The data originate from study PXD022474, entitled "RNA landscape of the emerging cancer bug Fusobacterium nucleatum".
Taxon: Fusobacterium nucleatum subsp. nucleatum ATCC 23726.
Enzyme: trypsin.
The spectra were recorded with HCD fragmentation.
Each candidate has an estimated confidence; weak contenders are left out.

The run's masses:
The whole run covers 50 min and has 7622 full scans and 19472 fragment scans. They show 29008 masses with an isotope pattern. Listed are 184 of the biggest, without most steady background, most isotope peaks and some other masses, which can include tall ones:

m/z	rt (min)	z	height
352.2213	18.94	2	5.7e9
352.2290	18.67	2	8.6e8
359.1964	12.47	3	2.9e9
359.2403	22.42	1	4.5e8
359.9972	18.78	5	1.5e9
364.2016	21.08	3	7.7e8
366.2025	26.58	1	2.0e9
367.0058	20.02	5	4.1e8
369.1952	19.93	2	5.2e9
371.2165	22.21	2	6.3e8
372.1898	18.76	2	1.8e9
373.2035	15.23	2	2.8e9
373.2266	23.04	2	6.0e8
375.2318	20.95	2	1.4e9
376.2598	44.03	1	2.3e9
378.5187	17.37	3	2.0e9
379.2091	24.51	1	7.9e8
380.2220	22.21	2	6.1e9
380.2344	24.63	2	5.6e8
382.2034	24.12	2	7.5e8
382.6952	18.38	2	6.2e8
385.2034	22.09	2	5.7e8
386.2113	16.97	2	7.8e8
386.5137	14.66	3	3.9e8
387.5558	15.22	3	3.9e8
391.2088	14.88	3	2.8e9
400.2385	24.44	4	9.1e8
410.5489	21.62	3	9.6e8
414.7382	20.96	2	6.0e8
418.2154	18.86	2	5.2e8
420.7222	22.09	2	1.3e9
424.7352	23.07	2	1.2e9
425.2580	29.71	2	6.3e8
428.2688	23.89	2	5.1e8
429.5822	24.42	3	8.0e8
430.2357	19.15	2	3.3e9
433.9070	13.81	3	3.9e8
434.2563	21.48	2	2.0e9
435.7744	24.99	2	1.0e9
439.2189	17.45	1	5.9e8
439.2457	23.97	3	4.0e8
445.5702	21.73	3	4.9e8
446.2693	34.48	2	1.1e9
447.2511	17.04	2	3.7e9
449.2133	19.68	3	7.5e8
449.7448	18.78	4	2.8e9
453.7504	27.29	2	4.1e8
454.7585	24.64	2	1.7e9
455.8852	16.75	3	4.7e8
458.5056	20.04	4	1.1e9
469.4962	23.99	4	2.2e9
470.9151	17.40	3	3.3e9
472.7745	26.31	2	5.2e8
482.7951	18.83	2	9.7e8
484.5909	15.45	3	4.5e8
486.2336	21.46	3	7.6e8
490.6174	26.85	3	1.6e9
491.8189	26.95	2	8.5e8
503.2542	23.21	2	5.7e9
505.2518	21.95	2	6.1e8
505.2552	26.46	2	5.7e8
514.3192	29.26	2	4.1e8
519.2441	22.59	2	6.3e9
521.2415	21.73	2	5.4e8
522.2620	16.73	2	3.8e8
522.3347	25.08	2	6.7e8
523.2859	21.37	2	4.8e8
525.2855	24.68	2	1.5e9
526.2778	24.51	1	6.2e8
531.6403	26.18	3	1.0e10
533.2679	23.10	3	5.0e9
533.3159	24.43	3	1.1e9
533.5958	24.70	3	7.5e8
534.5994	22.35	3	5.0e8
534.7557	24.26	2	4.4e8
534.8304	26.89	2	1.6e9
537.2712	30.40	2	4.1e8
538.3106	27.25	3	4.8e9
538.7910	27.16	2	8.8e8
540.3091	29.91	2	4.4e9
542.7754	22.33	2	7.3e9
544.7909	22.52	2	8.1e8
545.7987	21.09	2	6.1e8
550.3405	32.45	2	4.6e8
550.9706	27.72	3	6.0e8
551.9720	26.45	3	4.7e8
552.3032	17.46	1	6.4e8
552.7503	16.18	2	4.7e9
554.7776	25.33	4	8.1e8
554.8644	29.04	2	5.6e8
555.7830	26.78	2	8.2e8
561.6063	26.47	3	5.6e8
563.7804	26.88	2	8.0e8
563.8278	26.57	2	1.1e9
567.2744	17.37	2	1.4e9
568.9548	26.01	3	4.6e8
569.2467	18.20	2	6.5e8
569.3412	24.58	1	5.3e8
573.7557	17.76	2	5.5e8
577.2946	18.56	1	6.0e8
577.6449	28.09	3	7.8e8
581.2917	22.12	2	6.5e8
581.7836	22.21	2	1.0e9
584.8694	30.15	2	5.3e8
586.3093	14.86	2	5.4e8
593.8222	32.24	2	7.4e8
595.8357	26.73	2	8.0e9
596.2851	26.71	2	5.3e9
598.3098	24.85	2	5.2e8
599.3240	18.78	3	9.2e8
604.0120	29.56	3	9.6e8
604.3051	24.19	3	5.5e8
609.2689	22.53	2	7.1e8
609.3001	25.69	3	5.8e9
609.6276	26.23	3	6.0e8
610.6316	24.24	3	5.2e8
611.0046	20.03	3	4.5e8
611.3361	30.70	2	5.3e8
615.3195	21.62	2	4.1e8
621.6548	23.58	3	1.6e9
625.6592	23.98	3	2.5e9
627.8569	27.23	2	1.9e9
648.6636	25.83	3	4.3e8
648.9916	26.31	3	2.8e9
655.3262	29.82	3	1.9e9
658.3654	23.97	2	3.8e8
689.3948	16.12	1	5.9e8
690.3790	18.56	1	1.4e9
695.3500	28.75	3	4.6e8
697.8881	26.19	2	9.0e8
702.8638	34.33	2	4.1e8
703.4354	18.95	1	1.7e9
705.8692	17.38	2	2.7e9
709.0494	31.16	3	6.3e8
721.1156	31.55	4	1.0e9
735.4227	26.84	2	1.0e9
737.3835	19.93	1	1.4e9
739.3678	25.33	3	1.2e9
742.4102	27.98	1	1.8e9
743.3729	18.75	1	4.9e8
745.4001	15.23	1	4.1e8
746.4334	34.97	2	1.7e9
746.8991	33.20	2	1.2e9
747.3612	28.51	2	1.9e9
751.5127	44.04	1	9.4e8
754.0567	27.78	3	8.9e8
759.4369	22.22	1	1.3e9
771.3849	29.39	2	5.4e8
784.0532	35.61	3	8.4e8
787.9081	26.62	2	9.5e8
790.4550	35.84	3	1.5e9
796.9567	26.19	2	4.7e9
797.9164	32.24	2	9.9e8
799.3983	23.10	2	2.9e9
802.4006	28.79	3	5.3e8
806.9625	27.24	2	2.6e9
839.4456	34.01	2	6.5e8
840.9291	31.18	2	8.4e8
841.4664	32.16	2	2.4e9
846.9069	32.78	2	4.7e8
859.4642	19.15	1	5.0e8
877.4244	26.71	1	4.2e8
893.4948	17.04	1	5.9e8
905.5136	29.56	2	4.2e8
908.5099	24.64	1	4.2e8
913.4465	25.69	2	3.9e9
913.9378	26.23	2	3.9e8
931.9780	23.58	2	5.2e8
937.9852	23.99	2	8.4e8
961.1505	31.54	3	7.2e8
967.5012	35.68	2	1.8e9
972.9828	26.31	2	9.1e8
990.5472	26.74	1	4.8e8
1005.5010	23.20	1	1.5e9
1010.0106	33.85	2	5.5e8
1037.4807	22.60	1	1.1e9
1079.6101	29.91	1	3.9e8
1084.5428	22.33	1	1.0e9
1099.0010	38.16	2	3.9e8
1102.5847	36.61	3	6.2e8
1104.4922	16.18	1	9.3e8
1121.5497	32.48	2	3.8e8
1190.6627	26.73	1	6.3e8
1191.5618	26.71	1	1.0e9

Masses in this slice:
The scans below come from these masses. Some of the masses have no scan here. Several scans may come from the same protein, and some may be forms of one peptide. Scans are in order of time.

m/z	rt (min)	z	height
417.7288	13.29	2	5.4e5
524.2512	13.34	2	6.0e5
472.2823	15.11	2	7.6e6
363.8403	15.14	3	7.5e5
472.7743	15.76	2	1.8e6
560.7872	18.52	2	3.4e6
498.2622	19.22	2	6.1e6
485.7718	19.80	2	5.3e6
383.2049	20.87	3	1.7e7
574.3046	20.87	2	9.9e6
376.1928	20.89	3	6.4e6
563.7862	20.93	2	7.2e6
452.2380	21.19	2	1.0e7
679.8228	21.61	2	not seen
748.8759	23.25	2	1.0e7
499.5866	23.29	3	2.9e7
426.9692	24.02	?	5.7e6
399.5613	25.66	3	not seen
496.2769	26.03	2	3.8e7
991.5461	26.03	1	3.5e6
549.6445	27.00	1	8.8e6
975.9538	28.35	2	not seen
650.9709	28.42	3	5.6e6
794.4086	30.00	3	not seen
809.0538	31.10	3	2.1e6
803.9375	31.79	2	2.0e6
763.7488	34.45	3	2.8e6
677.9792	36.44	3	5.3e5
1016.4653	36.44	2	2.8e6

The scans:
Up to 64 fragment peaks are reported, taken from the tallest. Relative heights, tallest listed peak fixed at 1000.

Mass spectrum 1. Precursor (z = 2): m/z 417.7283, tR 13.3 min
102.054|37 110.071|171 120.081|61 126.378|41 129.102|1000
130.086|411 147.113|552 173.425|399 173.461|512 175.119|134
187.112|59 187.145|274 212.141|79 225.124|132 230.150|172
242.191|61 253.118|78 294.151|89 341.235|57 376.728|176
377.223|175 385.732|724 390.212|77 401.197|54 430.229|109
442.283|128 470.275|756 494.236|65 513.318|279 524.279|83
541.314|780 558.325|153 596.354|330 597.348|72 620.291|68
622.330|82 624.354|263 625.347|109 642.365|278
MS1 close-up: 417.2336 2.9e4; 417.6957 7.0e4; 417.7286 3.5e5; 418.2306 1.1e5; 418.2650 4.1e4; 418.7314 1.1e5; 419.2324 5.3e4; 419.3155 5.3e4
Peptide candidates:
1) RIAEAM[+15.9949]K - fairly confident
Protein: Glutamate dehydrogenase (gluD, D5RE87)
Fragment annotation:
129.10	y(1)-H2O
130.09	y(1)-NH3
147.11	y(1)
230.15	y(2)-CH4SO
294.15	y(2)
341.24	b(3)
385.73	prec-CH4SO++
442.28	a(4)
470.28	b(4)
494.24	y(4)
513.32	a(5)
524.28	b(5)-NH3
541.31	b(5)
624.35	b(6)-CH4SO

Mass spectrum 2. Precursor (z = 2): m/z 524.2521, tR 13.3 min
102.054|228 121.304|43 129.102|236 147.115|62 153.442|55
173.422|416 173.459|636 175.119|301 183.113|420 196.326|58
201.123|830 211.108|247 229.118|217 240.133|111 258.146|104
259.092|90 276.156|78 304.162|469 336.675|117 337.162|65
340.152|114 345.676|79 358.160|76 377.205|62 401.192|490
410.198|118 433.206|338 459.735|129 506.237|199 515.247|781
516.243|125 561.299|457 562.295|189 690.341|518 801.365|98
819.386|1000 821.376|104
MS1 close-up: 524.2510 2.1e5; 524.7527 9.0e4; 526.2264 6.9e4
Peptide candidates:
1) EVEEKEER - confident
Protein: Glutamate dehydrogenase (gluD, D5RE87)
Fragment annotation:
102.05	a(1)
175.12	y(1)
201.12	a(2)
211.11	b(2)-H2O
229.12	b(2)
240.13	EK-H2O internal
258.15	EK internal
259.09	EE internal
304.16	y(2)
336.68	y(5)-H2O++
337.16	y(5)-NH3++
340.15	b(3)-H2O
345.68	y(5)++
358.16	b(3)
401.19	y(6)-H2O++
410.20	y(6)++
433.21	y(3)
459.74	y(7)++
515.25	prec-H2O++
561.30	y(4)
690.34	y(5)
801.37	y(6)-H2O
819.39	y(6)

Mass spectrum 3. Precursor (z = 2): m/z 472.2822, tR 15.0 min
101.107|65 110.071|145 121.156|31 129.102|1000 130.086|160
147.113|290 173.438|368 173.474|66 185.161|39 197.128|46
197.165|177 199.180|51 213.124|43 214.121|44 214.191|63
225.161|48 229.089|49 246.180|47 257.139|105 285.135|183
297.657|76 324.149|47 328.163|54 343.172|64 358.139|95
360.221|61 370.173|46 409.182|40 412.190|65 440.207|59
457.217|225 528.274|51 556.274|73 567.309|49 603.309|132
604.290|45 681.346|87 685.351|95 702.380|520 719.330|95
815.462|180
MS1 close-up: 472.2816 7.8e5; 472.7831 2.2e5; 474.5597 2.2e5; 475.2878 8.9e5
Peptide candidates:
1) KIVENNVK - confident
Protein: cysteine-S-conjugate beta-lyase (hly, D5RAN2)
Fragment annotation:
101.11	a(1)
129.10	y(1)-H2O
130.09	y(1)-NH3
147.11	y(1)
214.19	a(2)
225.16	b(2)-NH3
246.18	y(2)
328.16	NNV internal
360.22	y(3)
567.31	b(5)-NH3
603.31	y(5)
685.35	y(6)-NH3
702.38	y(6)
815.46	y(7)

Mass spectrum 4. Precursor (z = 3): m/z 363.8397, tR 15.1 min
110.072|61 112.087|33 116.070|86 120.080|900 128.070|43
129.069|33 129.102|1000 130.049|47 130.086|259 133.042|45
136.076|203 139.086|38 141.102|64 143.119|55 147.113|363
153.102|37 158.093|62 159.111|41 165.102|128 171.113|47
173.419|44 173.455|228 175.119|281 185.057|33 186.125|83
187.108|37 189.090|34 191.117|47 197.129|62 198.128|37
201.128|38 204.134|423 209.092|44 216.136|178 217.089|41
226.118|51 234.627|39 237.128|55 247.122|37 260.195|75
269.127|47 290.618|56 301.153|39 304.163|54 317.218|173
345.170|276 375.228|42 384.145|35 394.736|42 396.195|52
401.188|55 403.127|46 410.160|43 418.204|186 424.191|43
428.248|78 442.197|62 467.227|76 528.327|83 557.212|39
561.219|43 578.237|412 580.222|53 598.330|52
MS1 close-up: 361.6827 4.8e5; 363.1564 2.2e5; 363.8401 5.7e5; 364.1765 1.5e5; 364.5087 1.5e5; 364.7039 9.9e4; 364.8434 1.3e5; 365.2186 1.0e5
Peptide candidates: unassigned

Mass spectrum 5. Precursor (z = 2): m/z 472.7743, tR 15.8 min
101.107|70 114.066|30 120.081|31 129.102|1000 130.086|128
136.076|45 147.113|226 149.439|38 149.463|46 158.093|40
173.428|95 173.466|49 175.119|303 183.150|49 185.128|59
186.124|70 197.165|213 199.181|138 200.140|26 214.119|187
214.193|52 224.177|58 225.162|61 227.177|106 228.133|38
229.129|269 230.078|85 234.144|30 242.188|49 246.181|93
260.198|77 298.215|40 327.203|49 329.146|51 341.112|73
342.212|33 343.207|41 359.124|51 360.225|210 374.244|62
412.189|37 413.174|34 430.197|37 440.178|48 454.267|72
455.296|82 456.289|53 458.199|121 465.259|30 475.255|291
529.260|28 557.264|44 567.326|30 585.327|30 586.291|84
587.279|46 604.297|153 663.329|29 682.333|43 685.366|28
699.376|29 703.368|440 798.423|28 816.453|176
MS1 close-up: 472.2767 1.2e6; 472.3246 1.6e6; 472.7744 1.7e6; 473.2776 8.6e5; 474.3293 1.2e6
Peptide candidates:
1) KIVENDVK - fairly confident
2) KIVEDNVK - doubtful
The order of two neighbouring residues is in doubt.
Protein: cysteine-S-conjugate beta-lyase (hly, D5RAN2) (or a close relative)
Fragment annotation for the first candidate:
101.11	a(1)
129.10	y(1)-H2O
130.09	y(1)-NH3
147.11	y(1)
214.19	a(2)
224.18	b(2)-H2O
225.16	b(2)-NH3
229.13	y(4)-H2O++
242.19	b(2)
246.18	y(2)
329.15	NDV internal
341.11	END-H2O internal
359.12	END internal
475.26	y(4)
567.33	b(5)-NH3
586.29	y(5)-H2O
587.28	y(5)-NH3
604.30	y(5)
682.33	b(6)-NH3
685.37	y(6)-H2O
699.38	b(6)
703.37	y(6)
816.45	y(7)

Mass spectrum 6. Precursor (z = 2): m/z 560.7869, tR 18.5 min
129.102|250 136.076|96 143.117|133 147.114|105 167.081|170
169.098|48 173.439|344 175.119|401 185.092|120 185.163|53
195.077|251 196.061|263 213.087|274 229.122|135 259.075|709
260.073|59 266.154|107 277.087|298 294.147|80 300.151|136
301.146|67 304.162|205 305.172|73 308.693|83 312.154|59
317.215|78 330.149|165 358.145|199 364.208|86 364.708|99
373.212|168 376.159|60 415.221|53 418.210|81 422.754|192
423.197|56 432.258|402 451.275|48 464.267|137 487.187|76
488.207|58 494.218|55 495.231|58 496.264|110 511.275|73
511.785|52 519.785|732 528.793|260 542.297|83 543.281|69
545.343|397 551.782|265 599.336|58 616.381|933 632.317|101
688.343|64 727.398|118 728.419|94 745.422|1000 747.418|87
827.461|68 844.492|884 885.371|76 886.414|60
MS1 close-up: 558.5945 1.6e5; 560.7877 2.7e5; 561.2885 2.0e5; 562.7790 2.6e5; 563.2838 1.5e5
Peptide candidates:
1) EM[+15.9949]VEALKER - confident
Protein: cysteine-S-conjugate beta-lyase (hly, D5RAN2)
Fragment annotation:
175.12	y(1)
213.09	b(2)-CH4SO
259.08	b(2)-H2O
277.09	b(2)
304.16	y(2)
308.69	y(5)++
312.15	b(3)-CH4SO
358.15	b(3)-H2O
364.21	y(6)-H2O++
373.21	y(6)++
376.16	b(3)
422.75	y(7)++
432.26	y(3)
464.27	y(8)-CH4SO++
487.19	b(4)-H2O
496.26	y(8)++
528.79	prec-CH4SO++
545.34	y(4)
551.78	prec-H2O++
616.38	y(5)
745.42	y(6)
827.46	y(7)-NH3
844.49	y(7)

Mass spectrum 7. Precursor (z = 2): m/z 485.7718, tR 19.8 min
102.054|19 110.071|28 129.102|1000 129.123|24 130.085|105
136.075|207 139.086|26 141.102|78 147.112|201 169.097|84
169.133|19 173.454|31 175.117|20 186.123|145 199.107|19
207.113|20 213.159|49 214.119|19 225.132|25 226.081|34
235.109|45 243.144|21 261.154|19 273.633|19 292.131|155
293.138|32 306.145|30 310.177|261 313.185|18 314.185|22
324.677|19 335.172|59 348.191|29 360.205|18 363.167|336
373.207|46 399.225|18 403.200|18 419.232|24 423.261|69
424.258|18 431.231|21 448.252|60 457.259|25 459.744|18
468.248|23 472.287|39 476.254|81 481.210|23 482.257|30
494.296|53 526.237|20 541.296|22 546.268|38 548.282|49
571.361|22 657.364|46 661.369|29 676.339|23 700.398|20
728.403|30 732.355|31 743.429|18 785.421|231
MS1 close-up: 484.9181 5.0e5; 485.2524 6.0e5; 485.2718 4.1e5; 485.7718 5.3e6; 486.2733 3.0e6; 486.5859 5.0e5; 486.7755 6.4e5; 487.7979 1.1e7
Peptide candidates:
1) GKGAYAIYK - confident
Protein: Glutamate dehydrogenase (gluD, D5RE87)
Fragment annotation:
129.10	y(1)-H2O
130.09	y(1)-NH3
136.08	immonium Y
147.11	y(1)
169.10	b(2)-NH3
186.12	b(2)
225.13	b(3)-H2O
243.14	b(3)
292.13	GAY internal
306.15	AYA internal
310.18	y(2)
314.19	b(4)
348.19	YAI internal
363.17	GAYA internal
419.23	AYAI internal
423.26	y(3)
457.26	y(8)++
494.30	y(4)
548.28	b(6)
657.36	y(5)
661.37	b(7)
728.40	y(6)
785.42	y(7)

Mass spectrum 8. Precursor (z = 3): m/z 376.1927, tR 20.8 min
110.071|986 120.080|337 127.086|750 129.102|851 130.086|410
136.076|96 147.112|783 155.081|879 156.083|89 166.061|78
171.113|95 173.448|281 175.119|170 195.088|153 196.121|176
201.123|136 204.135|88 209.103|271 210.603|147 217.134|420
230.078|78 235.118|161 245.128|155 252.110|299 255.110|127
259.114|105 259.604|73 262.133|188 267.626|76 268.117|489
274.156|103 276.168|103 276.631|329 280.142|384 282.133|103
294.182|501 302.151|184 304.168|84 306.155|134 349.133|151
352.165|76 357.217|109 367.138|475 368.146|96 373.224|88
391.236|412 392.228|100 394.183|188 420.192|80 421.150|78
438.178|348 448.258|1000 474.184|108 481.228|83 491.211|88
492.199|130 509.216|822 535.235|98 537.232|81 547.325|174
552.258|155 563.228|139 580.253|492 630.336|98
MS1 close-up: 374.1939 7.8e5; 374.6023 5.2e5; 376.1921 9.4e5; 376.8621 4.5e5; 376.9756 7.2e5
Peptide candidates:
1) AAHNDAVGPFK - confident
Protein: Glutamate dehydrogenase (gluD, D5RE87)
Fragment annotation:
110.07	immonium H
120.08	immonium F
127.09	GP-CO internal
129.10	y(1)-H2O
130.09	y(1)-NH3
147.11	y(1)
155.08	GP internal
156.08	GP internal M+1
171.11	AV internal
196.12	y(3)++
209.10	AH internal
217.13	PF-CO internal
230.08	ND internal
245.13	PF internal
252.11	HN internal
255.11	b(5)++
262.13	b(3)-H2O
280.14	b(3)
294.18	y(2)
302.15	GPF internal
367.14	HND internal
373.22	y(3)-H2O
391.24	y(3)
394.18	b(4)
438.18	AHND internal
448.26	y(4)
509.22	b(5)
547.33	y(5)
552.26	a(6)
563.23	b(6)-NH3
580.25	b(6)

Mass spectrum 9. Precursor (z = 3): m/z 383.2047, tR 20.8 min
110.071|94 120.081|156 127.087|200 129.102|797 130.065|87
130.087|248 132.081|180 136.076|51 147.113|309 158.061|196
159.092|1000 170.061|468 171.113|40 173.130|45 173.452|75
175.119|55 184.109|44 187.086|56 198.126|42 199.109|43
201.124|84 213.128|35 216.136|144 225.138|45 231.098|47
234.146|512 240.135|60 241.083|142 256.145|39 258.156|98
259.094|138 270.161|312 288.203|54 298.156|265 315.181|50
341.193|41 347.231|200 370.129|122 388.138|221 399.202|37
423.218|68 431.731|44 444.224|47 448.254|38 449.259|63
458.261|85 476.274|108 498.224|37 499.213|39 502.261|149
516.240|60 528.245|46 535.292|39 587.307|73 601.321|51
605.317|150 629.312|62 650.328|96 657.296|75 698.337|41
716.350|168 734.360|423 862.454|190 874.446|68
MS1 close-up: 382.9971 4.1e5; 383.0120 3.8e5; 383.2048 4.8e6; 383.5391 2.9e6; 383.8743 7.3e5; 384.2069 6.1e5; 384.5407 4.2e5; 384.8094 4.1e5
Peptide candidates:
1) VWKEEELSK - confident
Protein: cysteine-S-conjugate beta-lyase (hly, D5RAN2)
Fragment annotation:
129.10	y(1)-H2O
130.09	y(1)-NH3
147.11	y(1)
159.09	immonium W
173.13	LS-CO internal
201.12	LS internal
216.14	y(2)-H2O
231.10	EE-CO internal
234.15	y(2)
241.08	EE-H2O internal
259.09	EE internal
315.18	WK internal
347.23	y(3)
370.13	EEE-H2O internal
388.14	EEE internal
423.22	y(7)-NH3++
431.73	y(7)++
444.22	WKE internal
458.26	y(4)-H2O
476.27	y(4)
587.31	y(5)-H2O
605.32	y(5)
716.35	y(6)-H2O
734.36	y(6)
862.45	y(7)

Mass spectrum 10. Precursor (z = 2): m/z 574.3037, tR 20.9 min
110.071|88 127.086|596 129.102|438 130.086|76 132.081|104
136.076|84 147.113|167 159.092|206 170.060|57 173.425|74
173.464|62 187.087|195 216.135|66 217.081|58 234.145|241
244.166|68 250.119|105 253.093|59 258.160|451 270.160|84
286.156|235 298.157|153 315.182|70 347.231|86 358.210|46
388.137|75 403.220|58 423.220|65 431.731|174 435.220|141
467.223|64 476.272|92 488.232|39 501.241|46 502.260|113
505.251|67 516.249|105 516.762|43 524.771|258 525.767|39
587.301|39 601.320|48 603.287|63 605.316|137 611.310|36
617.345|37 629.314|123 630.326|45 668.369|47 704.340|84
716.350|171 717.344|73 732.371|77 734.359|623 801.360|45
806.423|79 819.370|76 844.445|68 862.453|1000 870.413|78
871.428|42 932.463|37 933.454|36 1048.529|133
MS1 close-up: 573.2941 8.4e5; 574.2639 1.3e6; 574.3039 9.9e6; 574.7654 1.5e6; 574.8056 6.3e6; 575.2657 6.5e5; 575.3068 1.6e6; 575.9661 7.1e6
The same neutral mass as scan 9, at another charge and at about the same time. The peaks in common include that scan's y(1), y(2), y(3), y(4), y(5), y(6), y(7) and y(7)++.
Peptide candidates:
1) VWKEEELSK - confident
Protein: cysteine-S-conjugate beta-lyase (hly, D5RAN2)
Fragment annotation:
129.10	y(1)-H2O
130.09	y(1)-NH3
147.11	y(1)
159.09	immonium W
216.14	y(2)-H2O
234.15	y(2)
258.16	a(2)
286.16	b(2)
315.18	WK internal
347.23	y(3)
388.14	EEE internal
423.22	y(7)-NH3++
431.73	y(7)++
476.27	y(4)
524.77	y(8)++
587.30	y(5)-H2O
605.32	y(5)
716.35	y(6)-H2O
734.36	y(6)
844.45	y(7)-H2O
862.45	y(7)
1048.53	y(8)

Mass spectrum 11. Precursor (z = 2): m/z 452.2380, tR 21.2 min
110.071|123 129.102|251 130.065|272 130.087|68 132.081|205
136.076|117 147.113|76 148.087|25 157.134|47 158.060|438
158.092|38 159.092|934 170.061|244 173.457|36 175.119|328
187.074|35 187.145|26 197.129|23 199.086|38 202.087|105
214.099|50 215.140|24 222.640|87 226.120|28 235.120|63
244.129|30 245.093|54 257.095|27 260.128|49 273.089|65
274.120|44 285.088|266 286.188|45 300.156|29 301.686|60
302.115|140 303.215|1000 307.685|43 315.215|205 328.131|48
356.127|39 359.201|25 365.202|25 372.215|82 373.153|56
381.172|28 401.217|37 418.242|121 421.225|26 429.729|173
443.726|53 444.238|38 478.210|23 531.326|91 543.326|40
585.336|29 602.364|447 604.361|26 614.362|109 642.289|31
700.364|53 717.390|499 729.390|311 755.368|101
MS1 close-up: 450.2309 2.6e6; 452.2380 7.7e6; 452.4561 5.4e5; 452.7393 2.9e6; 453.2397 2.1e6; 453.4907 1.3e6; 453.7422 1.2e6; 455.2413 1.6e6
Peptide candidates:
1) WDALDKR - confident
Protein: cysteine-S-conjugate beta-lyase (hly, D5RAN2)
Fragment annotation:
158.09	y(1)-NH3
159.09	immonium W
175.12	y(1)
187.07	DA internal
244.13	DK internal
274.12	a(2)
286.19	y(2)-NH3
300.16	DAL internal
301.69	y(5)++
302.12	b(2)
303.22	y(2)
359.20	y(6)++
373.15	b(3)
401.22	y(3)-NH3
418.24	y(3)
443.73	prec-NH3++
531.33	y(4)
585.34	y(5)-NH3
602.36	y(5)
700.36	y(6)-NH3
717.39	y(6)

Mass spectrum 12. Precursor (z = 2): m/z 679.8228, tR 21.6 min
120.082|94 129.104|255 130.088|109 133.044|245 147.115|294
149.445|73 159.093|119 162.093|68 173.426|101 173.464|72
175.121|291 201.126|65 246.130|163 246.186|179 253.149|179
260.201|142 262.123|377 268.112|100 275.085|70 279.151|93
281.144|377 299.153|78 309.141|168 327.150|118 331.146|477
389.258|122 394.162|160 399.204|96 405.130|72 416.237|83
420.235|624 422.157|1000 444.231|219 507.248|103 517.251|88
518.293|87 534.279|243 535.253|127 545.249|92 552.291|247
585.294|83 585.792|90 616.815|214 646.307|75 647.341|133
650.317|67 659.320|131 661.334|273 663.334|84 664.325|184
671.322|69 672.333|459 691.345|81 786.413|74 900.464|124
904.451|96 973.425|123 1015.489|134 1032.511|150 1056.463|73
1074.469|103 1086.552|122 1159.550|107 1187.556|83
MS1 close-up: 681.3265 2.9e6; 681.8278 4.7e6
Peptide candidates:
1) [+42.0106]-FHQNVNSDEVK - tentative
Protein: Glutamate dehydrogenase (gluD, D5RE87), if the peptide is right
Fragment annotation:
120.08	immonium F
129.10	y(1)-H2O
130.09	y(1)-NH3
147.12	y(1)
162.09	a(1)
246.19	y(2)
299.15	a(2)
309.14	b(2)-H2O
327.15	b(2)
585.29	y(10)++
585.79	y(10)++ M+1
650.32	b(5)-H2O
671.32	prec-NH3++
904.45	y(8)
1015.49	y(9)-NH3
1032.51	y(9)

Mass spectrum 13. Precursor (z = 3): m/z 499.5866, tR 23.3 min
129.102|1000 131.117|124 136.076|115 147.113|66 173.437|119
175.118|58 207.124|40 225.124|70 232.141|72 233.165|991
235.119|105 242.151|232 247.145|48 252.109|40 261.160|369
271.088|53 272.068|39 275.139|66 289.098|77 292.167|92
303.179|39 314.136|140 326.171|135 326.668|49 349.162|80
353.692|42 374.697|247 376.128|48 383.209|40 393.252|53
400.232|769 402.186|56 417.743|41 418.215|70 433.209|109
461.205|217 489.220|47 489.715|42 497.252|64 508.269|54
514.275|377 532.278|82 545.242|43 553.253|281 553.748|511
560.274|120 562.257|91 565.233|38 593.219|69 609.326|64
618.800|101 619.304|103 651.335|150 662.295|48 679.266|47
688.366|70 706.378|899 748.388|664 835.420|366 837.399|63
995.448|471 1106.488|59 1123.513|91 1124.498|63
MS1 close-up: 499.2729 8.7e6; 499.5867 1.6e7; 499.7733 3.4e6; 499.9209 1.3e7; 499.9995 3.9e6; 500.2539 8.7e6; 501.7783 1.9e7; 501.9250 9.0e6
Peptide candidates:
1) LFIQC[+57.0215]SPHNPAGR - confident
Protein: cysteine-S-conjugate beta-lyase (hly, D5RAN2)
Fragment annotation:
175.12	y(1)
207.12	PH-CO internal
232.14	y(2)
233.17	a(2)
235.12	PH internal
242.15	IQ internal
252.11	HN internal
261.16	b(2)
289.10	QC[+57.0215] internal
303.18	y(3)
326.17	y(6)++
349.16	PHN internal
374.70	y(7)++
376.13	QC[+57.0215]S internal
383.21	y(4)-NH3
400.23	y(4)
418.22	y(8)++
489.22	y(9)-H2O++
489.72	y(9)-NH3++
497.25	y(5)-NH3
514.28	y(5)
553.25	y(10)-H2O++
553.75	y(10)-NH3++
562.26	y(10)++
618.80	y(11)++
619.30	y(11)++ M+1
651.34	y(6)
748.39	y(7)
835.42	y(8)
995.45	y(9)
1106.49	y(10)-NH3
1123.51	y(10)

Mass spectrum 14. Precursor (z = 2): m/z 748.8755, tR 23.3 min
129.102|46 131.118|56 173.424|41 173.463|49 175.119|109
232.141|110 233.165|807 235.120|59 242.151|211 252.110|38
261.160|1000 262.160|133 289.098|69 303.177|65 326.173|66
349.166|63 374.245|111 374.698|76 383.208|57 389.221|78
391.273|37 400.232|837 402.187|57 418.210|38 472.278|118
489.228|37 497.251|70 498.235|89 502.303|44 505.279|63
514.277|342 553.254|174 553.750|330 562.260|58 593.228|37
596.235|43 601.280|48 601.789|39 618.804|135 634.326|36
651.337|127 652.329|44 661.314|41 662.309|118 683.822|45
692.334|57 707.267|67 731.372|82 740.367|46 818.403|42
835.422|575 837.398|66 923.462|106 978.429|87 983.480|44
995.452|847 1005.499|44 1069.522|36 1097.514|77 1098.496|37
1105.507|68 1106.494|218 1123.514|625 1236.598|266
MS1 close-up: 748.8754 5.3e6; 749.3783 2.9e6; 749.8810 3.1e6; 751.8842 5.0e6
The same neutral mass as scan 13, at another charge and at about the same time. Recurring here: scan 13's y(6)++, y(7)++, y(8), y(8)++, y(9), y(10), y(10)++ and y(11)++.
Peptide candidates:
1) LFIQC[+57.0215]SPHNPAGR - confident
Protein: cysteine-S-conjugate beta-lyase (hly, D5RAN2)
Fragment annotation:
175.12	y(1)
232.14	y(2)
233.17	a(2)
235.12	PH internal
242.15	IQ internal
252.11	HN internal
261.16	b(2)
289.10	QC[+57.0215] internal
303.18	y(3)
326.17	y(6)++
349.17	PHN internal
374.25	b(3)
374.70	y(7)++
383.21	y(4)-NH3
389.22	FIQ internal
400.23	y(4)
418.21	y(8)++
489.23	y(9)-H2O++
497.25	y(5)-NH3
498.24	y(9)++
502.30	b(4)
514.28	y(5)
553.25	y(10)-H2O++
553.75	y(10)-NH3++
562.26	y(10)++
618.80	y(11)++
651.34	y(6)
683.82	y(12)-NH3++
692.33	y(12)++
731.37	y(7)-NH3
740.37	prec-NH3++
818.40	y(8)-NH3
835.42	y(8)
978.43	y(9)-NH3
983.48	b(8)
995.45	y(9)
1097.51	b(9)
1105.51	y(10)-H2O
1106.49	y(10)-NH3
1123.51	y(10)
1236.60	y(11)

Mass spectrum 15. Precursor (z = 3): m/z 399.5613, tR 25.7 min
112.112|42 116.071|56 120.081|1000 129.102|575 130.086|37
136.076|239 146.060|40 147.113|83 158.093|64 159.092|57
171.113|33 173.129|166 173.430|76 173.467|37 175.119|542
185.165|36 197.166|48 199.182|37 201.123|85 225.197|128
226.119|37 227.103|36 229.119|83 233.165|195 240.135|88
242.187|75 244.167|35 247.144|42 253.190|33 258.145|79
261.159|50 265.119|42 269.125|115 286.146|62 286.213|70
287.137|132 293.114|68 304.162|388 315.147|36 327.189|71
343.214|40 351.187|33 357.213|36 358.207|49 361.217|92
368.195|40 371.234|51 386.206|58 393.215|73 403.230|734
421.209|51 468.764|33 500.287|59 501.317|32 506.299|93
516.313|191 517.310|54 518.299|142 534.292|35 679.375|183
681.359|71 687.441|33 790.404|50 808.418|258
Peptide candidates:
1) FLKEYLVER - confident
Protein: cysteine-S-conjugate beta-lyase (hly, D5RAN2)
Fragment annotation:
120.08	immonium F
136.08	immonium Y
158.09	y(1)-NH3
175.12	y(1)
201.12	VE-CO internal
229.12	VE internal
233.17	a(2)
240.14	KE-H2O internal
242.19	LK internal
258.15	KE internal
261.16	b(2)
265.12	EY-CO internal
286.15	y(2)-H2O
287.14	y(2)-NH3
293.11	EY internal
304.16	y(2)
386.21	y(3)-NH3
403.23	y(3)
421.21	KEY internal
468.76	y(7)++
500.29	b(4)-H2O
516.31	y(4)
518.30	b(4)
534.29	LKEY internal
679.38	y(5)
681.36	b(5)
790.40	y(6)-H2O
808.42	y(6)

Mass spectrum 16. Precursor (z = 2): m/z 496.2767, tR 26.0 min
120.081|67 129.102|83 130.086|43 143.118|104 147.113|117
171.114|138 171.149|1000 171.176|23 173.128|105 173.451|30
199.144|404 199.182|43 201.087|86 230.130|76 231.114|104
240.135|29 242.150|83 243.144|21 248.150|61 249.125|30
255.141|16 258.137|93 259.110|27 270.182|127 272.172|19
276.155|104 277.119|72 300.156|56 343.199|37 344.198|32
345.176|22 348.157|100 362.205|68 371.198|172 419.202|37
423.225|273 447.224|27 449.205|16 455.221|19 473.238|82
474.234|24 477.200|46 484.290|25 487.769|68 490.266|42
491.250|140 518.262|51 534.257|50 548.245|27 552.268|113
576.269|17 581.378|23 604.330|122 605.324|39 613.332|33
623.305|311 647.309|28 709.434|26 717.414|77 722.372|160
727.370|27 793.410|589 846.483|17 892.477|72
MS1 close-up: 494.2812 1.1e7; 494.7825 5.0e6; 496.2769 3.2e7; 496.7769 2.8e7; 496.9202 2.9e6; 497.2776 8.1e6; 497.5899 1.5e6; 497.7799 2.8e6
Peptide candidates:
1) VVAVAEFEK - confident
Protein: Glutamate dehydrogenase (gluD, D5RE87)
Fragment annotation:
120.08	immonium F
129.10	y(1)-H2O
130.09	y(1)-NH3
143.12	VA-CO internal
147.11	y(1)
171.11	VA internal
171.15	a(2)
199.14	b(2)
201.09	AE internal
242.15	AVA internal
249.13	EF-CO internal
259.11	EF-H2O internal
270.18	b(3)
276.16	y(2)
277.12	EF internal
300.16	VAE internal
348.16	AEF internal
423.23	y(3)
447.22	VAEF internal
477.20	AEFE internal
487.77	prec-NH3++
534.26	y(4)-H2O
552.27	y(4)
623.31	y(5)
722.37	y(6)
793.41	y(7)
892.48	y(8)

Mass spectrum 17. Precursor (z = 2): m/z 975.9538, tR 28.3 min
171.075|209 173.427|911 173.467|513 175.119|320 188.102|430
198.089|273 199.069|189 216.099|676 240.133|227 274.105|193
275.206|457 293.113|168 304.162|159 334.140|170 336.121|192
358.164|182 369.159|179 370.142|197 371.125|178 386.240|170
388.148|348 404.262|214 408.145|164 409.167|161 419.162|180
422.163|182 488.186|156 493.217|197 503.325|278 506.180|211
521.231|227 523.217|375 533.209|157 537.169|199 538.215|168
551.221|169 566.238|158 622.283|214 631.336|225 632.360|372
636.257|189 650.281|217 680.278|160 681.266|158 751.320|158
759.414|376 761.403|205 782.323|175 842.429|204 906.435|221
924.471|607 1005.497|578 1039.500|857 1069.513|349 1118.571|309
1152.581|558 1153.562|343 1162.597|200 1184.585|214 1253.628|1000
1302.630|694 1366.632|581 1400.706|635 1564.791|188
Peptide candidates:
1) NTDGYFTIDYEEVEKK - confident
Protein: cysteine-S-conjugate beta-lyase (hly, D5RAN2) (or a close relative)
Fragment annotation:
188.10	a(2)
198.09	b(2)-H2O
199.07	b(2)-NH3
216.10	b(2)
274.11	TDG internal
275.21	y(2)
336.12	DGY internal
358.16	EEV internal
370.14	b(4)-H2O
371.13	b(4)-NH3
386.24	y(3)-H2O
388.15	b(4)
503.33	y(4)
632.36	y(5)
680.28	b(6)-H2O
761.40	y(6)
924.47	y(7)
1039.50	y(8)
1152.58	y(9)
1253.63	y(10)
1400.71	y(11)

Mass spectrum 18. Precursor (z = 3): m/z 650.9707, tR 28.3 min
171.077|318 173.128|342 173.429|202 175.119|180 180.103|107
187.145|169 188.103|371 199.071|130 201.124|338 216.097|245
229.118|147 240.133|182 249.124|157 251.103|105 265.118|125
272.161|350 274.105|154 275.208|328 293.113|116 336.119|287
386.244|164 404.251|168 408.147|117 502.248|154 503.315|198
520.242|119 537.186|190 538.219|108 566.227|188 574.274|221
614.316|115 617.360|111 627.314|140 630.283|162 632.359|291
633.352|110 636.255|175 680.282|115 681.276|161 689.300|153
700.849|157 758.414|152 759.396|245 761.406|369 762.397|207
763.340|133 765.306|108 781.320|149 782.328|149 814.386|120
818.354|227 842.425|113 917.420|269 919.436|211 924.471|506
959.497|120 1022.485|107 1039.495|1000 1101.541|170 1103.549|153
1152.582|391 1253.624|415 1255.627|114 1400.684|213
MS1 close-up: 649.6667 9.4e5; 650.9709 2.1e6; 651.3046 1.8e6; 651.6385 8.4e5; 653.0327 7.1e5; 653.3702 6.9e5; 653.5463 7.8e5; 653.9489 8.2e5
Same neutral mass as scan 17, in a different charge state and at about the same time. The peaks in common include that scan's y(4), y(5), y(6), y(7), y(8), y(9), y(10) and y(11).
Peptide candidates:
1) NTDGYFTIDYEEVEKK - confident
Protein: cysteine-S-conjugate beta-lyase (hly, D5RAN2) (or a close relative)
Fragment annotation:
188.10	a(2)
199.07	b(2)-NH3
201.12	ID-CO internal
216.10	b(2)
229.12	ID internal
249.12	FT internal
265.12	YE-CO internal
274.11	TDG internal
275.21	y(2)
293.11	YE internal
336.12	DGY internal
386.24	y(3)-H2O
404.25	y(3)
503.32	y(4)
520.24	y(8)++
537.19	DYEE internal
627.31	y(10)++
632.36	y(5)
700.85	y(11)++
761.41	y(6)
781.32	b(7)-H2O
782.33	b(7)-H2O M+1
924.47	y(7)
1022.49	y(8)-NH3
1039.50	y(8)
1152.58	y(9)
1253.62	y(10)
1400.68	y(11)

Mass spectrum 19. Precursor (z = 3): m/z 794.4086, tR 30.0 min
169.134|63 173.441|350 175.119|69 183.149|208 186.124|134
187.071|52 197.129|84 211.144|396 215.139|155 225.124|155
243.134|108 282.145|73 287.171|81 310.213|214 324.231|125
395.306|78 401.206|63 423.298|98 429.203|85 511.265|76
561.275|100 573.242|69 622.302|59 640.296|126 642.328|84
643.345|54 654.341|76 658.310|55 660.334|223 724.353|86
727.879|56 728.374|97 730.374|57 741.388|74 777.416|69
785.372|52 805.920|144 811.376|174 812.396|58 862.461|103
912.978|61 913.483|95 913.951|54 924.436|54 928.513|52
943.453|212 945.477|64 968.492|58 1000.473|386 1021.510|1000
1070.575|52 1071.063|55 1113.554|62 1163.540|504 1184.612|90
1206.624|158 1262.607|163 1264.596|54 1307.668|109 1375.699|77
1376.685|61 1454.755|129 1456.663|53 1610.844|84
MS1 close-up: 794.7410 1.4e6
Peptide candidates:
1) [+42.0106]-LSGEQTIGVFTGKPLSYGGSQGR - leaning
Protein: Glutamate dehydrogenase (gluD, D5RE87), if the peptide is right
Fragment annotation:
175.12	y(1)
183.15	PL-CO internal
186.12	GK internal
187.07	GE internal
211.14	PL internal
215.14	a(2)
225.12	b(2)-H2O
243.13	b(2)
282.15	b(3)-H2O
287.17	TGK internal
401.21	a(4)
429.20	b(4)
511.27	y(10)++
561.28	y(6)
640.30	b(6)-H2O
654.34	y(13)++
658.31	b(6)
727.88	y(14)++
728.37	y(14)++ M+1
777.42	y(15)++
805.92	y(16)++
811.38	y(8)
862.46	y(17)++
912.98	y(18)++
913.48	y(18)++ M+1
924.44	y(9)
968.49	y(19)-NH3++
1021.51	y(10)
1113.55	y(22)++
1206.62	y(12)
1307.67	y(13)
1454.76	y(14)
1610.84	y(16)

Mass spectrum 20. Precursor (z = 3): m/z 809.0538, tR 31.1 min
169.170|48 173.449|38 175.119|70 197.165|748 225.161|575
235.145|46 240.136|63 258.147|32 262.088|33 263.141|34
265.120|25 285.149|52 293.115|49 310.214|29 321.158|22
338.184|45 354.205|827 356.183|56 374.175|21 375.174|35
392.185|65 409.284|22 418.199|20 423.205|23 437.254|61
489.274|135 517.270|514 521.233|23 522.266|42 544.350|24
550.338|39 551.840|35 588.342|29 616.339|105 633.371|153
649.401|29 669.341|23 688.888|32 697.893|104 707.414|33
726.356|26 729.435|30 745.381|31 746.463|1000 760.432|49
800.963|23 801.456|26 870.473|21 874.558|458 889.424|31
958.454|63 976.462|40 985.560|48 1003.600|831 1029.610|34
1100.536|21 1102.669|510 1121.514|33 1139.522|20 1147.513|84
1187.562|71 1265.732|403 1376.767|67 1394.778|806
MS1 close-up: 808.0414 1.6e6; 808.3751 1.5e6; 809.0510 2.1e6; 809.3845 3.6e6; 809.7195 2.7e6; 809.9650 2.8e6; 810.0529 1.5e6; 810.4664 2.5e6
Peptide candidates:
1) VEHGVFGYSYVSDDYYNAVIK - fairly confident
Protein: cysteine-S-conjugate beta-lyase (hly, D5RAN2)
Fragment annotation:
338.18	a(3)
354.21	y(6)++
423.21	b(4)
522.27	b(5)
544.35	y(5)
669.34	b(6)
707.41	y(6)
726.36	b(7)
870.47	y(7)
889.42	b(8)
958.45	b(9)-H2O
976.46	b(9)
1100.54	y(9)
1121.51	b(10)-H2O
1139.52	b(10)
1187.56	y(10)

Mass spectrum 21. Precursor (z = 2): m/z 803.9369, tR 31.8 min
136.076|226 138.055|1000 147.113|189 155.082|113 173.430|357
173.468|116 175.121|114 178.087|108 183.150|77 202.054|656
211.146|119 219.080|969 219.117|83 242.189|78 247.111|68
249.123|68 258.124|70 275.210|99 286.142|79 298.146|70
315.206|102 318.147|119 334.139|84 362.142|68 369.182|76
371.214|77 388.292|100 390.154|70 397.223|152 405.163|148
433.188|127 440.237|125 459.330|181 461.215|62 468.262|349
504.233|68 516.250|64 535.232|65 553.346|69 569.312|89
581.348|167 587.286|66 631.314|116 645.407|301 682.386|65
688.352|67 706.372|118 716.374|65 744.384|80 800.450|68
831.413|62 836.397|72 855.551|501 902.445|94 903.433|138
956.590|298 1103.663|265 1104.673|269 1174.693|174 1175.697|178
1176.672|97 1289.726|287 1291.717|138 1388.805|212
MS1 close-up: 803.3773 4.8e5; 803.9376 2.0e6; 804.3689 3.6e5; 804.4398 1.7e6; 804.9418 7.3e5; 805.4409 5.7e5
Peptide candidates:
1) AM[+15.9949]VDAFTPIWALKK - confident
Protein: Glutamate dehydrogenase (gluD, D5RE87)
Fragment annotation:
147.11	y(1)
155.08	b(2)-CH4SO
219.08	b(2)
275.21	y(2)
286.14	VDA internal
318.15	b(3)
334.14	DAF internal
388.29	y(3)
397.22	PIW internal
459.33	y(4)
468.26	PIWA internal
581.35	PIWAL internal
587.29	b(6)-CH4SO
645.41	y(5)
855.55	y(7)
956.59	y(8)
1103.66	y(9)
1104.67	y(9) M+1
1174.69	y(10)
1175.70	y(10) M+1
1289.73	y(11)
1388.81	y(12)

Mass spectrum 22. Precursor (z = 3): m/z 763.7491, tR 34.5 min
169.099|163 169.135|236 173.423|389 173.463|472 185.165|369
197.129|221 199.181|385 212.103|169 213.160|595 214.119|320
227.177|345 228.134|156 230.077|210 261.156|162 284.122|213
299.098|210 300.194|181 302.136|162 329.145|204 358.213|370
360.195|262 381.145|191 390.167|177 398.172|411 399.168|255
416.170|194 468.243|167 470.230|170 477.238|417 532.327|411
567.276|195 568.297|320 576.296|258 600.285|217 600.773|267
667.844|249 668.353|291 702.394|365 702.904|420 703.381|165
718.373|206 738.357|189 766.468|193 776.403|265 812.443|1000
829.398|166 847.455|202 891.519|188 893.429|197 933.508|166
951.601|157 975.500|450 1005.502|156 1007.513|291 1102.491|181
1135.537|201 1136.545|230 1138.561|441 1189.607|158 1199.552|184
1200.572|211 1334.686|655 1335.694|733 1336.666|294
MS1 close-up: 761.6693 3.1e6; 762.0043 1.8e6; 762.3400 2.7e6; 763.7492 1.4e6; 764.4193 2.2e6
Peptide candidates:
1) VNDSVLILTPVYYPFHNAVK - fairly confident
Protein: cysteine-S-conjugate beta-lyase (hly, D5RAN2)
Fragment annotation:
214.12	b(2)
284.12	DSV-H2O internal
300.19	y(3)-NH3
302.14	DSV internal
329.15	b(3)
398.17	b(4)-H2O
416.17	b(4)
667.84	y(11)++
718.37	y(12)++
812.44	y(7)
975.50	y(8)
1138.56	y(9)
1334.69	y(11)
1335.69	y(11) M+1

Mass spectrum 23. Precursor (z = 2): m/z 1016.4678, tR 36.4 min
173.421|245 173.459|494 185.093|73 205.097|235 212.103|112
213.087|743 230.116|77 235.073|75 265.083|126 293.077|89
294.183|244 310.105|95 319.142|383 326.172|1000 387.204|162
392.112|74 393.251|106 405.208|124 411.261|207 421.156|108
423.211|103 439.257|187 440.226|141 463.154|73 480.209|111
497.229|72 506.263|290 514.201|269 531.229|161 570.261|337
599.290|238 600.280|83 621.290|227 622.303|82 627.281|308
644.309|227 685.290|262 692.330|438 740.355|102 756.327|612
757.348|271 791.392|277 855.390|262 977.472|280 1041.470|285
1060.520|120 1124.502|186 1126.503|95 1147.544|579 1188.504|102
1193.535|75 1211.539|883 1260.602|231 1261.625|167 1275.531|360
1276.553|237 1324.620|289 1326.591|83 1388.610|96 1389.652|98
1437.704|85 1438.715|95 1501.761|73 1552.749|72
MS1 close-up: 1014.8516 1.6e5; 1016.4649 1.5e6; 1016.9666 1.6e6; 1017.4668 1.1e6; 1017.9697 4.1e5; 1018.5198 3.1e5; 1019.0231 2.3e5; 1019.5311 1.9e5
Peptide candidates:
1) FGNPDLISM[+15.9949]WVADM[+15.9949]EFK - confident
Protein: cysteine-S-conjugate beta-lyase (hly, D5RAN2)
Fragment annotation:
205.10	b(2)
294.18	y(2)
319.14	b(3)
326.17	PDL internal
392.11	DM[+15.9949]E internal
405.21	y(3)-H2O
421.16	SM[+15.9949]W internal
439.26	PDLI internal
463.15	ADM[+15.9949]E internal
506.26	y(4)-CH4SO
514.20	b(5)-NH3
531.23	b(5)
570.26	y(4)
621.29	y(5)-CH4SO
627.28	b(6)-NH3
644.31	b(6)
685.29	y(5)
692.33	y(6)-CH4SO
740.36	b(7)-NH3
756.33	y(6)
791.39	y(7)-CH4SO
855.39	y(7)
977.47	y(8)-CH4SO
1041.47	y(8)
1188.50	y(9)
1211.54	y(10)-CH4SO
1275.53	y(10)
1324.62	y(11)-CH4SO
1388.61	y(11)
1437.70	y(12)-CH4SO
1438.72	y(12)-CH4SO M+1
1552.75	y(13)-CH4SO

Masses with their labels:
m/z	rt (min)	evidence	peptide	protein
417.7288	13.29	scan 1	RIAEAM[+15.9949]K	gluD
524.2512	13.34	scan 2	EVEEKEER	gluD
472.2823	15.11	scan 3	KIVENNVK	hly
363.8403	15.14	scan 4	unknown	-
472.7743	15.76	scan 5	KIVENDVK	hly (or a close relative)
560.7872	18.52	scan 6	EM[+15.9949]VEALKER	hly
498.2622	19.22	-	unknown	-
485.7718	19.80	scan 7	GKGAYAIYK	gluD
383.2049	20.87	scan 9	VWKEEELSK	hly
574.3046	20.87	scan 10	VWKEEELSK	hly
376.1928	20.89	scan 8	AAHNDAVGPFK	gluD
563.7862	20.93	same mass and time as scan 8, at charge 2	AAHNDAVGPFK	gluD
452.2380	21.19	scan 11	WDALDKR	hly
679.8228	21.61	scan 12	[+42.0106]-FHQNVNSDEVK (only a guess)	gluD, if the peptide is right
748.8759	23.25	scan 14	LFIQC[+57.0215]SPHNPAGR	hly
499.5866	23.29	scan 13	LFIQC[+57.0215]SPHNPAGR	hly
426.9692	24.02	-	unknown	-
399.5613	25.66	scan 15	FLKEYLVER	hly
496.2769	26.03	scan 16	VVAVAEFEK	gluD
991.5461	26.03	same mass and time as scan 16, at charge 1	VVAVAEFEK	gluD
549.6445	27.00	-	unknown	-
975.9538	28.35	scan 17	NTDGYFTIDYEEVEKK	hly (or a close relative)
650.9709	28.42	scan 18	NTDGYFTIDYEEVEKK	hly (or a close relative)
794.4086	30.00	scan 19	[+42.0106]-LSGEQTIGVFTGKPLSYGGSQGR (uncertain)	gluD, if the peptide is right
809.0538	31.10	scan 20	VEHGVFGYSYVSDDYYNAVIK	hly
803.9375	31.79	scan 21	AM[+15.9949]VDAFTPIWALKK	gluD
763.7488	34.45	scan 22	VNDSVLILTPVYYPFHNAVK	hly
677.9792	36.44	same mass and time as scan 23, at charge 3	FGNPDLISM[+15.9949]WVADM[+15.9949]EFK	hly
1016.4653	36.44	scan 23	FGNPDLISM[+15.9949]WVADM[+15.9949]EFK	hly

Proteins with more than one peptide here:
- Scans 1, 2, 7, 8, 16 and 21: 6 peptides of Glutamate dehydrogenase (gluD, D5RE87). These scans cover residues 61-71, 238-255, 371-392 and 414-420 of its 425 residues. Scans 12 and 19 may belong here too.
- Scans 3, 5, 6, 9, 10, 11, 13, 14, 15, 17, 18, 20, 22 and 23: 11 peptides of cysteine-S-conjugate beta-lyase (hly, D5RAN2). These scans cover residues 6-14, 22-45, 49-78, 113-132 and 145-189 of its 398 residues. 2 of the peptides could also come from a close relative.